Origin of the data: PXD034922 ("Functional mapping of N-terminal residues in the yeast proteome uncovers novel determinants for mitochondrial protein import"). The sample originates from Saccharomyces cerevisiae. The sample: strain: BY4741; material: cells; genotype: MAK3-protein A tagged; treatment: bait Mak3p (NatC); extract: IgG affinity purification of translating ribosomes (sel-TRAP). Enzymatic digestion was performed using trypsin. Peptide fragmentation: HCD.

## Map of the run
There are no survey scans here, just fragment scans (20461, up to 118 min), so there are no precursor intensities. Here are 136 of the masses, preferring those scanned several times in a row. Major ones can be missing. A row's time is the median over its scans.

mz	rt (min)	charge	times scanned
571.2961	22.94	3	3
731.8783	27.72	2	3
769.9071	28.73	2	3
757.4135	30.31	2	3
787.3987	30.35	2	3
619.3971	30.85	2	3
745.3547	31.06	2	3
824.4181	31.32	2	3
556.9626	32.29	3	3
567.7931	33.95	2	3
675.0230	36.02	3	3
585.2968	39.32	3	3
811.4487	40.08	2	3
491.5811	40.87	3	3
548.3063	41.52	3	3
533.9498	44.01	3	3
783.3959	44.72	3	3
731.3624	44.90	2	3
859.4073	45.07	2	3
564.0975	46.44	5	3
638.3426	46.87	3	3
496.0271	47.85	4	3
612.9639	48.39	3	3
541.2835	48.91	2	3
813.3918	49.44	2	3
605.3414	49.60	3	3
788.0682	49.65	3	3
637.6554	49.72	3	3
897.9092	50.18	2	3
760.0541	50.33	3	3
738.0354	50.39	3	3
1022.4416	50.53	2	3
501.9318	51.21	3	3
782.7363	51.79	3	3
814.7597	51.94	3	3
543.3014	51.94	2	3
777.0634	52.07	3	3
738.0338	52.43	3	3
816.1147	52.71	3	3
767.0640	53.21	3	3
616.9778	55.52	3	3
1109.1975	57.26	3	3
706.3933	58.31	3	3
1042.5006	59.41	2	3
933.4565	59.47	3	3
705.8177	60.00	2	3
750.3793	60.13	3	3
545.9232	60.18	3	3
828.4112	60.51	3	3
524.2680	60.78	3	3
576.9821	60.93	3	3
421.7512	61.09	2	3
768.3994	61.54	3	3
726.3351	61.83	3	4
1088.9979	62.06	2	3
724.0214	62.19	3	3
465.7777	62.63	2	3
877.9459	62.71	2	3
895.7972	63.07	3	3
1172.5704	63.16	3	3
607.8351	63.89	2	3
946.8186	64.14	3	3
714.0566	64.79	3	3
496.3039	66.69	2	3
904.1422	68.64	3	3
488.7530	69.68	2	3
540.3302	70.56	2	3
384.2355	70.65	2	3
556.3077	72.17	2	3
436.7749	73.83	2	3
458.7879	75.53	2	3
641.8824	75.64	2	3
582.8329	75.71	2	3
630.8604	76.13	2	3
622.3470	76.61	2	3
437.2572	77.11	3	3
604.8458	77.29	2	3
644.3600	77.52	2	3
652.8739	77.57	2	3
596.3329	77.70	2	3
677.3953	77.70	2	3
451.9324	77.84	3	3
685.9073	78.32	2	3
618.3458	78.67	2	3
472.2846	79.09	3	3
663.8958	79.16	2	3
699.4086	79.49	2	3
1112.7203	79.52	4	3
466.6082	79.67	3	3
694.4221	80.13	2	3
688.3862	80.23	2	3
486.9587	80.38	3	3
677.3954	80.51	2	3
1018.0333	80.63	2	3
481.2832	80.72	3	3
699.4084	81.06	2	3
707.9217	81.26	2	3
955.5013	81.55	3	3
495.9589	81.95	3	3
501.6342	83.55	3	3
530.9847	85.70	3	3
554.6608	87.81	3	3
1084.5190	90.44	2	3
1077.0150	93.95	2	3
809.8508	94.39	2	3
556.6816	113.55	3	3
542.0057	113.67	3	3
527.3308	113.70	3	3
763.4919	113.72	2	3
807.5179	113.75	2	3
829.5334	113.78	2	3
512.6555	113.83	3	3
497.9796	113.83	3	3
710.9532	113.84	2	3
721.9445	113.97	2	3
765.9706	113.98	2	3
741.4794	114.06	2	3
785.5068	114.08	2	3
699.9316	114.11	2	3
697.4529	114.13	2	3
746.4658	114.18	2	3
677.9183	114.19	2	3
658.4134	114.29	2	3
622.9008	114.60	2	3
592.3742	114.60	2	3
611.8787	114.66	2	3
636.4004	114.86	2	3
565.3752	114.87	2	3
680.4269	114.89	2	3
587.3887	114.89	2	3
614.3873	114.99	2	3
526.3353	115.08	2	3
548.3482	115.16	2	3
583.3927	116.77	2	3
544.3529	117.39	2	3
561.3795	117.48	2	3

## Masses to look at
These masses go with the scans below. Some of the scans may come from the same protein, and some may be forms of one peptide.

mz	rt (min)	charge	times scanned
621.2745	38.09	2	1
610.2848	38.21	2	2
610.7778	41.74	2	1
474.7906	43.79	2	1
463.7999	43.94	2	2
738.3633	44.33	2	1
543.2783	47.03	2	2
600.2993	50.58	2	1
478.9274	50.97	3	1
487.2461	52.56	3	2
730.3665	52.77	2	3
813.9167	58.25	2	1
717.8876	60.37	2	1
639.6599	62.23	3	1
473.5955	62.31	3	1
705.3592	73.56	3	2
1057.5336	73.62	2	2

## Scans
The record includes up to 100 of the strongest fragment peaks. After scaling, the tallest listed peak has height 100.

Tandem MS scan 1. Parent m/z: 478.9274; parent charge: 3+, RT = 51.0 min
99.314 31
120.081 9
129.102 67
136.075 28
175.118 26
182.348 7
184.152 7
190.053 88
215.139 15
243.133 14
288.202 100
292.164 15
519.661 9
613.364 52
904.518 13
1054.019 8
Explained peaks: 136.075 [Imm-Y], 175.118 [y1], 190.053 [b1], 215.139 [int EI-CO], 243.133 [int EI], 288.202 [y2], 292.164 [int YK], 613.364 [y5], 904.518 [y7]
Putative IDs:
- [Acetyl]-M[Oxidation]EIVYKPLDIR [99%]
Source protein: N-alpha-acetyltransferase 30 (MAK3, Q03503)

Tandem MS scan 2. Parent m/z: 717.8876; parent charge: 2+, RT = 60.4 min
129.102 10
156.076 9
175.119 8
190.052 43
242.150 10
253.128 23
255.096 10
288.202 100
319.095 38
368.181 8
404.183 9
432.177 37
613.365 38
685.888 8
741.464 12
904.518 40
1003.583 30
Same neutral mass as scan 1, at another charge, but 9 min later. Shared peaks include scan 1's b1, y1, y2, y5 and y7.
Explained peaks: 175.119 [y1], 190.052 [b1], 255.096 [b2-CH4SO], 288.202 [y2], 319.095 [b2], 368.181 [b3-CH4SO], 404.183 [a3], 432.177 [b3], 613.365 [y5], 685.888 [parent-CH4SO 2+], 741.464 [y6], 904.518 [y7], 1003.583 [y8]
Putative IDs:
- [Acetyl]-M[Oxidation]EIVYKPLDIR [99%]
Source protein: N-alpha-acetyltransferase 30 (MAK3, Q03503)

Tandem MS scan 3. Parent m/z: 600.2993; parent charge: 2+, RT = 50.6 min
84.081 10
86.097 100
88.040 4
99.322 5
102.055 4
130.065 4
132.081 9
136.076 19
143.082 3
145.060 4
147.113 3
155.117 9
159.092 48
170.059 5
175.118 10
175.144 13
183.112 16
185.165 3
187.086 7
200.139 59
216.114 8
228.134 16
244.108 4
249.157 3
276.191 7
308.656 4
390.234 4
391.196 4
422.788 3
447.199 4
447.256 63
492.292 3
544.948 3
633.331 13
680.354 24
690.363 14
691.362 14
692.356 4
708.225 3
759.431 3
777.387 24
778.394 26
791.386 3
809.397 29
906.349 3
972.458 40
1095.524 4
Explained peaks: 86.097 [Imm-L/I], 102.055 [Imm-E], 136.076 [Imm-Y], 175.118 [y1], 200.139 [a2], 228.134 [b2], 391.196 [b3], 492.292 [y4], 680.354 [y6], 791.386 [y7-H2O], 809.397 [y7], 972.458 [y8]
Putative IDs:
- NLYEGMGFIR [98%]
Source protein: N-alpha-acetyltransferase 30 (MAK3, Q03503)

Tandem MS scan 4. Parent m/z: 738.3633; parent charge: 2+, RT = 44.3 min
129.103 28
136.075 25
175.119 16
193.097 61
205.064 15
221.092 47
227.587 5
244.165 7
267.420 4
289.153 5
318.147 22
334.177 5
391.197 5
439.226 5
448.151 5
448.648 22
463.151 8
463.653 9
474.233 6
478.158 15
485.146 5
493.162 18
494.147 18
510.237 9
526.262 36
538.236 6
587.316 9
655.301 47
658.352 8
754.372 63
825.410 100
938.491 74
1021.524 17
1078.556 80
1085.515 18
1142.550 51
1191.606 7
Explained peaks: 136.075 [Imm-Y], 175.119 [y1], 193.097 [a2], 205.064 [int GM[Oxidation]], 221.092 [b2], 318.147 [int IGM[Oxidation]], 334.177 [b3], 391.197 [b4], 439.226 [y3], 474.233 [b5-CH4SO], 510.237 [a5], 526.262 [y4], 538.236 [b5], 587.316 [b6-CH4SO], 655.301 [y5], 658.352 [b7-CH4SO], 754.372 [y6], 825.410 [y7], 938.491 [y8], 1021.524 [y9-CH4SO], 1078.556 [y10-CH4SO], 1142.550 [y10]
Putative IDs:
- GYIGM[Oxidation]LAVESTYR [99%]
Source protein: N-alpha-acetyltransferase 30 (MAK3, Q03503)

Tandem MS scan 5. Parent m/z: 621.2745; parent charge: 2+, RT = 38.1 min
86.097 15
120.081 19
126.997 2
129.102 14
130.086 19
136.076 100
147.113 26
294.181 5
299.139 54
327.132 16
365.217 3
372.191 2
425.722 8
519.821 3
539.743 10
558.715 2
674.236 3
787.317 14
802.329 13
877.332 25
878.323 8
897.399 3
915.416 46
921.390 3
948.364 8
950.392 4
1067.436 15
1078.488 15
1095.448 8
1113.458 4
Explained peaks: 86.097 [Imm-L/I], 120.081 [Imm-F], 129.102 [y1-H2O], 130.086 [y1-NH3], 136.076 [Imm-Y], 147.113 [y1], 294.181 [y2], 299.139 [a2], 327.132 [b2], 365.217 [y3], 539.743 [y9 2+], 802.329 [y7], 877.332 [b7], 897.399 [y8-H2O], 915.416 [y8], 948.364 [b8], 1067.436 [a9], 1078.488 [y9], 1095.448 [b9]
Putative IDs:
- YYLNEGDAFK with a sodium ion in place of a proton (+21.982 Da) (unlocalised) [90%]
Source protein: N-alpha-acetyltransferase 30 (MAK3, Q03503)

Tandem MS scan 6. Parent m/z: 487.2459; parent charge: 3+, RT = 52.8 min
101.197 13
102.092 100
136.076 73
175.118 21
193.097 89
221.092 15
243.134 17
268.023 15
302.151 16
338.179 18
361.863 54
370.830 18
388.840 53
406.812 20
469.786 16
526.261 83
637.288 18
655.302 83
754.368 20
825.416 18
Compared with scan 4, this peptide measures about 16.00 Da lighter. The peaks in common include scan 4's b2, y1, y4, y5, y6 and y7.
Explained peaks: 136.076 [Imm-Y], 175.118 [y1], 193.097 [a2], 221.092 [b2], 302.151 [int IGM], 338.179 [y2], 526.261 [y4], 637.288 [y5-H2O], 655.302 [y5], 754.368 [y6], 825.416 [y7]
Putative IDs:
- GYIGMLAVESTYR [99%]
Source protein: N-alpha-acetyltransferase 30 (MAK3, Q03503)

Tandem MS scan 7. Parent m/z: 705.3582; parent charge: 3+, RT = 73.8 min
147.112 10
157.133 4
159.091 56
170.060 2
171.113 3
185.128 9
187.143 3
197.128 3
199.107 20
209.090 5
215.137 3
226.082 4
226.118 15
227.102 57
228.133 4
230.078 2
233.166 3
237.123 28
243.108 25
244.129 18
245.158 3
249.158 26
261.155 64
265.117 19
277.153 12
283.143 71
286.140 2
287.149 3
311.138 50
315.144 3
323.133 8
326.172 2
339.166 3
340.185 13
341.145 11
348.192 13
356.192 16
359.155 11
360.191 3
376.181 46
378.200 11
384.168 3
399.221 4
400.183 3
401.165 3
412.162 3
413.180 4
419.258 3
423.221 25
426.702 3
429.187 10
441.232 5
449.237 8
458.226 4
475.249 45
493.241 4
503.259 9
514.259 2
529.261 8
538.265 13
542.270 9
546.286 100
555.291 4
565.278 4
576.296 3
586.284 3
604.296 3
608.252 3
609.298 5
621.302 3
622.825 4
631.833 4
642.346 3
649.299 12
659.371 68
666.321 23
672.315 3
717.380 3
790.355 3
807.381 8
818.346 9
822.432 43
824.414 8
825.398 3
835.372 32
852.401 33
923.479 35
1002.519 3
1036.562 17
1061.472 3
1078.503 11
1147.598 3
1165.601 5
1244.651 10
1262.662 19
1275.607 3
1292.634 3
Explained peaks: 147.112 [y1], 157.133 [int IA-CO], 159.091 [Imm-W], 171.113 [int AV], 185.128 [int IA], 187.143 [int LT-CO], 197.128 [int LT-H2O], 199.107 [int PE-CO], 209.090 [int PE-H2O], 215.137 [int LT], 227.102 [int PE], 228.133 [int LN], 230.078 [int DN], 237.123 [int TY-CO], 243.108 [int NQ], 244.129 [y2-NH3], 249.158 [int YI-CO], 261.155 [y2], 265.117 [int TY], 277.153 [int YI], 283.143 [a2], 286.140 [int AVD], 287.149 [int QW-CO], 311.138 [b2], 315.144 [int QW], 340.185 [int PEL], 348.192 [int YIA], 356.192 [int LNQ], 359.155 [y3-NH3], 360.191 [int LTY-H2O], 376.181 [y3], 378.200 [int LTY], 399.221 [int IAVD], 400.183 [int AVDN], 413.180 [int WPE], 429.187 [int NQW], 441.232 [int PELT], 449.237 [int TYIA], 458.226 [y4-NH3], 475.249 [y4], 503.259 [int FLNQ], 529.261 [y5-NH3], 538.265 [b4], 542.270 [int LNQW], 546.286 [y5], 604.296 [int PELTY], 622.825 [y11-H2O 2+], 631.833 [y11 2+], 642.346 [y6-NH3], 649.299 [b5-NH3], 659.371 [y6], 666.321 [b5], 717.380 [int PELTYI], 822.432 [y7], 835.372 [b6-NH3], 852.401 [b6], 923.479 [y8], 1036.562 [y9], 1061.472 [b8-NH3], 1078.503 [b8], 1147.598 [y10-H2O], 1165.601 [y10], 1244.651 [y11-H2O], 1262.662 [y11], 1275.607 [b10-NH3], 1292.634 [b10]
Putative IDs:
- YFLNQWPELTYIAVDNK [99%]
Source protein: N-alpha-acetyltransferase 30 (MAK3, Q03503)

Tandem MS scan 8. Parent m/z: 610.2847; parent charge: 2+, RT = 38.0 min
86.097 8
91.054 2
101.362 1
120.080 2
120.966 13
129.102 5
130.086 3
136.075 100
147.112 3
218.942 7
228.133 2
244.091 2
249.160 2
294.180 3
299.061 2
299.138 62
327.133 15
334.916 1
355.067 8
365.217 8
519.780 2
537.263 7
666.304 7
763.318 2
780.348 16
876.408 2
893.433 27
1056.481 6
Compared with scan 5, the neutral mass is about 21.98 Da lighter. The peaks in common include that scan's b2, y1, y2 and y3. Moved by the same mass: scan 5's y7 to 780.348, y8 to 893.433.
Explained peaks: 86.097 [Imm-L/I], 120.080 [Imm-F], 129.102 [y1-H2O], 130.086 [y1-NH3], 136.075 [Imm-Y], 147.112 [y1], 228.133 [int LN], 244.091 [int NE], 294.180 [y2], 299.138 [a2], 327.133 [b2], 365.217 [y3], 537.263 [y5], 666.304 [y6], 763.318 [y7-NH3], 780.348 [y7], 876.408 [y8-NH3], 893.433 [y8]
Putative IDs:
- YYLNEGDAFK [99%]
Source protein: N-alpha-acetyltransferase 30 (MAK3, Q03503)

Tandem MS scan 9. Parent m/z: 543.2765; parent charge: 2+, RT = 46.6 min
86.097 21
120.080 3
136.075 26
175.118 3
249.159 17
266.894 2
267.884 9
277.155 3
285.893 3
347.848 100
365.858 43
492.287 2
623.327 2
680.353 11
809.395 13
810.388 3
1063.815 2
Relative to scan 3, the neutral mass is about 114.05 Da lighter. Shared peaks include that scan's y1, y4, y6 and y7. Moved by the same mass: scan 3's b3 to 277.155 (b2 here).
Explained peaks: 86.097 [Imm-L/I], 120.080 [Imm-F], 136.075 [Imm-Y], 175.118 [y1], 249.159 [a2], 277.155 [b2], 492.287 [y4], 623.327 [y5], 680.353 [y6], 809.395 [y7]
Putative IDs:
- LYEGMGFIR [99%]
Source protein: N-alpha-acetyltransferase 30 (MAK3, Q03503)

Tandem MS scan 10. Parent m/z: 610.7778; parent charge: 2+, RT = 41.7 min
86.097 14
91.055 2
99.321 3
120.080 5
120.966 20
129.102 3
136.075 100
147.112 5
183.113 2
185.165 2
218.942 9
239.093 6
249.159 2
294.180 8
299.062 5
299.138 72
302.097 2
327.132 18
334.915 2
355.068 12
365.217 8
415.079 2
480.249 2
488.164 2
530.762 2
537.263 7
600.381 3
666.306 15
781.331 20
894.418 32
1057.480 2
Compared with scan 8, this peptide measures about 0.99 Da heavier. Recurring here: scan 8's b2, y1, y2, y3, y5 and y6. Shifted by that mass: that scan's y7 to 781.331, y8 to 894.418.
Explained peaks: 86.097 [Imm-L/I], 120.080 [Imm-F], 129.102 [y1-H2O], 136.075 [Imm-Y], 147.112 [y1], 294.180 [y2], 299.138 [a2], 302.097 [int N[Deamidated]EG], 327.132 [b2], 365.217 [y3], 480.249 [y4], 537.263 [y5], 666.306 [y6], 781.331 [y7], 894.418 [y8], 1057.480 [y9]
Putative IDs:
- YYLN[Deamidated]EGDAFK [99%]
Source protein: N-alpha-acetyltransferase 30 (MAK3, Q03503)

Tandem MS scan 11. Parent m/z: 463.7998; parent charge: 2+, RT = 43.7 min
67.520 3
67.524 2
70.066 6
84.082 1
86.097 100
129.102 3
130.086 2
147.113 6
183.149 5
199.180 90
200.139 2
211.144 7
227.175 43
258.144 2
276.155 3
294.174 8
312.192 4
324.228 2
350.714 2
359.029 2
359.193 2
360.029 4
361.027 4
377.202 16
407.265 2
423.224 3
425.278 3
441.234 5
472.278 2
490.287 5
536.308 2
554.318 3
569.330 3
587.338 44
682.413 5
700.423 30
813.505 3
Explained peaks: 70.066 [Imm-P], 84.082 [Imm-K-NH3], 86.097 [Imm-L/I], 129.102 [y1-H2O], 130.086 [y1-NH3], 147.113 [y1], 183.149 [int LP-CO], 199.180 [a2], 211.144 [int LP], 227.175 [b2], 258.144 [y2-H2O], 276.155 [y2], 294.174 [y5 2+], 312.192 [int PLT], 324.228 [int ILP], 350.714 [y6 2+], 359.193 [y3-H2O], 377.202 [y3], 425.278 [int LPLT], 441.234 [int PLTE], 472.278 [y4-H2O], 490.287 [y4], 569.330 [y5-H2O], 587.338 [y5], 682.413 [y6-H2O], 700.423 [y6], 813.505 [y7]
Putative IDs:
- LILPLTEK [99%]
Source protein: N-alpha-acetyltransferase 30 (MAK3, Q03503)

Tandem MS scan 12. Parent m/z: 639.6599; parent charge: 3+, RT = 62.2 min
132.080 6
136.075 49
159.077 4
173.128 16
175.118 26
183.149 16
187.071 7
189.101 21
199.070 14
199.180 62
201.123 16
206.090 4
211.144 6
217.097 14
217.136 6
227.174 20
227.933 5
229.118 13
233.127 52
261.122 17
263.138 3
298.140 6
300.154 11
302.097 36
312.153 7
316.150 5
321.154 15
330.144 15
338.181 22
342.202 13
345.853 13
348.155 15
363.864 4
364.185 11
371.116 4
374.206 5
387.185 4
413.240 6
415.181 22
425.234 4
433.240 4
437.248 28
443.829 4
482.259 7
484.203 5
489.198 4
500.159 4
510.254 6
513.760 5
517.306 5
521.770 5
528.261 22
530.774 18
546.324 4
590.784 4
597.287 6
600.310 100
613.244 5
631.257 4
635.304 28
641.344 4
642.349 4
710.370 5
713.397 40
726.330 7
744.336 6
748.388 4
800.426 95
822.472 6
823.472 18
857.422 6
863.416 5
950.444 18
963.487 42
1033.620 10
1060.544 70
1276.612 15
Explained peaks: 136.075 [Imm-Y], 159.077 [int DA-CO], 173.128 [int LS-CO], 175.118 [y1], 187.071 [int DA], 199.180 [a2], 201.123 [int LS], 227.174 [b2], 229.118 [int ID], 233.127 [int PY-CO], 261.122 [int PY], 263.138 [int YV], 298.140 [int DLS-H2O], 300.154 [int IDA], 302.097 [int DAD], 316.150 [int DLS], 321.154 [y2-NH3], 330.144 [int PYS-H2O], 338.181 [y2], 342.202 [b3], 348.155 [int PYS], 364.185 [int YSI], 387.185 [int ADLS], 413.240 [b4], 415.181 [int IDAD], 437.248 [y3], 510.254 [b5-H2O], 521.770 [y8-H2O 2+], 528.261 [b5], 530.774 [y8 2+], 600.310 [y4], 641.344 [b6], 710.370 [b7-H2O], 713.397 [y5], 800.426 [y6], 857.422 [b8], 963.487 [y7], 1060.544 [y8], 1276.612 [y10]
Putative IDs:
- LIDADLSEPYSIYVYR [99%]
Source protein: N-alpha-acetyltransferase 30 (MAK3, Q03503)

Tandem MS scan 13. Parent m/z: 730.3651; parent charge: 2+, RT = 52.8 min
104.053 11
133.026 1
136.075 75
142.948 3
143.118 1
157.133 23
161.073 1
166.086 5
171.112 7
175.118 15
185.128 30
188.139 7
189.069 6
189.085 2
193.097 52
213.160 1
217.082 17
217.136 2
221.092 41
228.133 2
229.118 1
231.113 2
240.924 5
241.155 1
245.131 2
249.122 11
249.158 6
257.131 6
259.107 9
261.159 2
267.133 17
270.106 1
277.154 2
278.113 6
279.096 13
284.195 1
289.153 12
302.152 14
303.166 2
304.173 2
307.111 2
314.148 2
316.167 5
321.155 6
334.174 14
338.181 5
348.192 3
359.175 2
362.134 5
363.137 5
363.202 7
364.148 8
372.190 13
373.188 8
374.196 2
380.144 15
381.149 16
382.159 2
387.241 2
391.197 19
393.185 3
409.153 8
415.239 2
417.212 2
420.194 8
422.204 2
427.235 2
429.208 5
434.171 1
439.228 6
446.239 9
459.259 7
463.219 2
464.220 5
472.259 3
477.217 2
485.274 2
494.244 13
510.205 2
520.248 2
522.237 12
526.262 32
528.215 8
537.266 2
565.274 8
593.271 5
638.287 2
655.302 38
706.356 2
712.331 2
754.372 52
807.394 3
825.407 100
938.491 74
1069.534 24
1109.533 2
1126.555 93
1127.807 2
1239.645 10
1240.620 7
Same neutral mass as scan 6, in a different charge state and at about the same time. Recurring here: scan 6's b2, y1, y2, y4, y5, y6 and y7.
Explained peaks: 104.053 [Imm-M], 136.075 [Imm-Y], 143.118 [int IG-CO], 157.133 [int LA-CO], 161.073 [int GM-CO], 171.112 [int IG], 175.118 [y1], 185.128 [int LA], 189.069 [int GM], 189.085 [int ST], 193.097 [a2], 217.082 [int ES], 217.136 [int ML-CO], 221.092 [b2], 229.118 [int VE], 245.131 [int ML], 249.158 [int YI-CO], 277.154 [int YI], 284.195 [int LAV], 302.152 [int IGM], 316.167 [b3-H2O], 321.155 [y2-NH3], 334.174 [b3], 338.181 [y2], 363.202 [a4], 373.188 [b4-H2O], 391.197 [b4], 415.239 [int IGML], 422.204 [y3-NH3], 439.228 [y3], 494.244 [a5], 522.237 [b5], 526.262 [y4], 655.302 [y5], 706.356 [b7], 754.372 [y6], 807.394 [y7-H2O], 825.407 [y7], 938.491 [y8], 1069.534 [y9], 1109.533 [y10-NH3], 1126.555 [y10], 1239.645 [y11]
Putative IDs:
- GYIGMLAVESTYR [99%]
Source protein: N-alpha-acetyltransferase 30 (MAK3, Q03503)

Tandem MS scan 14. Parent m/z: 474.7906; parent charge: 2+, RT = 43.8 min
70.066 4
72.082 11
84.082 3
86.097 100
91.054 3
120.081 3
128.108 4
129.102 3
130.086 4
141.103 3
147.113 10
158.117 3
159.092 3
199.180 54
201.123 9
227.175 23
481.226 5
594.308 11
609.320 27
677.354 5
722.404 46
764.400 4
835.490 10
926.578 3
Compared with scan 11, this peptide measures about 21.98 Da heavier. Recurring here: scan 11's b2 and y1. Shifted by that mass: that scan's y5 to 609.320, y6 to 722.404, y7 to 835.490.
Explained peaks: 70.066 [Imm-P], 84.082 [Imm-K-NH3], 86.097 [Imm-L/I], 129.102 [y1-H2O], 130.086 [y1-NH3], 147.113 [y1], 199.180 [a2], 227.175 [b2], 609.320 [y5], 722.404 [y6], 835.490 [y7]
Putative IDs:
- LILPLTEK and a sodium ion in place of a proton (+21.982 Da), position not fixed by the fragments [90%]
Source protein: N-alpha-acetyltransferase 30 (MAK3, Q03503)

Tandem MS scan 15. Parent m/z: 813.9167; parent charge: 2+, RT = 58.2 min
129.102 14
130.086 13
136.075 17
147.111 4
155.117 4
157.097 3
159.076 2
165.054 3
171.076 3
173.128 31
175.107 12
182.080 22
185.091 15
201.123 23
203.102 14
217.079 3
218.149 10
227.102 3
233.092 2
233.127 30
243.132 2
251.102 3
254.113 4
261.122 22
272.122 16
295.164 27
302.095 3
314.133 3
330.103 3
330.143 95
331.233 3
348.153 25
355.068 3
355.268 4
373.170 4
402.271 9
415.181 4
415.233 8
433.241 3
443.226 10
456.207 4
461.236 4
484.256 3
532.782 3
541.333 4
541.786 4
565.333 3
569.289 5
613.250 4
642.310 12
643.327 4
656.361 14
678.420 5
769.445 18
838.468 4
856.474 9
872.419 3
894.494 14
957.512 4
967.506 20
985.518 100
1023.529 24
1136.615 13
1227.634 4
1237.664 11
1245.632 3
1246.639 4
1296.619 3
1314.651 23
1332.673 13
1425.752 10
Explained peaks: 136.075 [Imm-Y], 182.080 [y1], 295.164 [y2], 302.095 [int DAD], 314.133 [int SEP], 330.143 [int PYS-H2O], 348.153 [int PYS], 355.268 [b3], 415.181 [int IDAD], 461.236 [int PYSI], 484.256 [b9-H2O 2+], 532.782 [b10-H2O 2+], 541.333 [b5], 541.786 [b10 2+], 642.310 [y5], 656.361 [b6], 769.445 [b7], 838.468 [b8-H2O], 856.474 [b8], 967.506 [b9-H2O], 985.518 [b9], 1227.634 [b11-H2O], 1245.632 [b11], 1246.639 [b11 isotope], 1314.651 [b12-H2O], 1332.673 [b12]
Putative IDs:
- KLIDADLSEPYSIY [99%]
Source protein: N-alpha-acetyltransferase 30 (MAK3, Q03503)

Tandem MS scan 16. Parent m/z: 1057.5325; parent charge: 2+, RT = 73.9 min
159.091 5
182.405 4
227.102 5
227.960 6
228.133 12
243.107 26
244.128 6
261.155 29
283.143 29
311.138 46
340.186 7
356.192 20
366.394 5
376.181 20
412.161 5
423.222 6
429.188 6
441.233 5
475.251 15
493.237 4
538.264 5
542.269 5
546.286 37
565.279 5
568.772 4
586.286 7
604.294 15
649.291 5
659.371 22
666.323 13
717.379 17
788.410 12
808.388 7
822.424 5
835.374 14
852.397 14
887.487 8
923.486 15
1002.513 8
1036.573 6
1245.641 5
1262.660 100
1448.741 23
The same neutral mass as scan 7, at another charge and at about the same time. The peaks in common include scan 7's y3, y4, y5, y6, y7, y8, y9 and y11.
Explained peaks: 159.091 [Imm-W], 227.102 [int PE], 228.133 [int LN], 243.107 [int NQ], 244.128 [y2-NH3], 261.155 [y2], 283.143 [a2], 311.138 [b2], 340.186 [int PEL], 356.192 [int LNQ], 376.181 [y3], 429.188 [int NQW], 441.233 [int PELT], 475.251 [y4], 538.264 [b4], 542.269 [int LNQW], 546.286 [y5], 604.294 [int PELTY], 649.291 [b5-NH3], 659.371 [y6], 666.323 [b5], 717.379 [int PELTYI], 822.424 [y7], 835.374 [b6-NH3], 852.397 [b6], 923.486 [y8], 1036.573 [y9], 1245.641 [y11-NH3], 1262.660 [y11], 1448.741 [y12]
Putative IDs:
- YFLNQWPELTYIAVDNK [99%]
Source protein: N-alpha-acetyltransferase 30 (MAK3, Q03503)

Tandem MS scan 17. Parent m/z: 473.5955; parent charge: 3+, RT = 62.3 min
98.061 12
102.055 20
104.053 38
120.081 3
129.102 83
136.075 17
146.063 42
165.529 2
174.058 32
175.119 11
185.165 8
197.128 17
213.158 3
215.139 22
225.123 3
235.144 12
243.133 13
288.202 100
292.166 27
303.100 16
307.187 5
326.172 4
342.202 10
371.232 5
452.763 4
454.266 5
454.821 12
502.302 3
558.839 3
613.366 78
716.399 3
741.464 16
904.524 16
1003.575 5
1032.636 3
Against scan 1, the neutral mass is about 16.00 Da lighter. The peaks in common include that scan's y1, y2, y5 and y7. Moved by the same mass: that scan's b1 to 174.058.
Explained peaks: 102.055 [Imm-E], 104.053 [Imm-M], 136.075 [Imm-Y], 146.063 [a1], 174.058 [b1], 175.119 [y1], 185.165 [int IV-CO], 213.158 [int IV], 215.139 [int EI-CO], 225.123 [int EI-H2O], 243.133 [int EI], 288.202 [y2], 292.166 [int YK], 303.100 [b2], 307.187 [y5 2+], 326.172 [int PLD], 342.202 [int EIV], 371.232 [y6 2+], 452.763 [y7 2+], 454.266 [int KPLD], 502.302 [y8 2+], 558.839 [y9 2+], 613.366 [y5], 741.464 [y6], 904.524 [y7], 1003.575 [y8]
Putative IDs:
- [Acetyl]-MEIVYKPLDIR [99%]
Source protein: N-alpha-acetyltransferase 30 (MAK3, Q03503)

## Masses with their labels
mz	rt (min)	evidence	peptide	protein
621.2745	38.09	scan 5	YYLNEGDAFK + a sodium ion in place of a proton (+21.982 Da) (site open)	MAK3
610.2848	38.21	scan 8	YYLNEGDAFK	MAK3
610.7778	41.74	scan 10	YYLN[Deamidated]EGDAFK	MAK3
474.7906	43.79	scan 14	LILPLTEK and a sodium ion in place of a proton (+21.982 Da), position not fixed by the fragments	MAK3
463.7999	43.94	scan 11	LILPLTEK	MAK3
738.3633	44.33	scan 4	GYIGM[Oxidation]LAVESTYR	MAK3
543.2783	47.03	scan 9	LYEGMGFIR	MAK3
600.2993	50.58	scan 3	NLYEGMGFIR	MAK3
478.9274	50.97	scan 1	[Acetyl]-M[Oxidation]EIVYKPLDIR	MAK3
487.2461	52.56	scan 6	GYIGMLAVESTYR	MAK3
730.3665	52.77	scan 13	GYIGMLAVESTYR	MAK3
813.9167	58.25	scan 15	KLIDADLSEPYSIY	MAK3
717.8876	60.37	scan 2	[Acetyl]-M[Oxidation]EIVYKPLDIR	MAK3
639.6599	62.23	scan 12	LIDADLSEPYSIYVYR	MAK3
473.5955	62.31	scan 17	[Acetyl]-MEIVYKPLDIR	MAK3
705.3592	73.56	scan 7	YFLNQWPELTYIAVDNK	MAK3
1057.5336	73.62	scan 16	YFLNQWPELTYIAVDNK	MAK3

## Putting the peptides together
- Scans 1, 2, 3, 4, 5, 6, 7, 8, 9, 10, 11, 12, 13, 14, 15, 16 and 17: 9 peptides of N-alpha-acetyltransferase 30 (MAK3, Q03503). These scans cover residues 1-11, 21-54, 79-91, 128-137 and 144-161 of its 176 residues.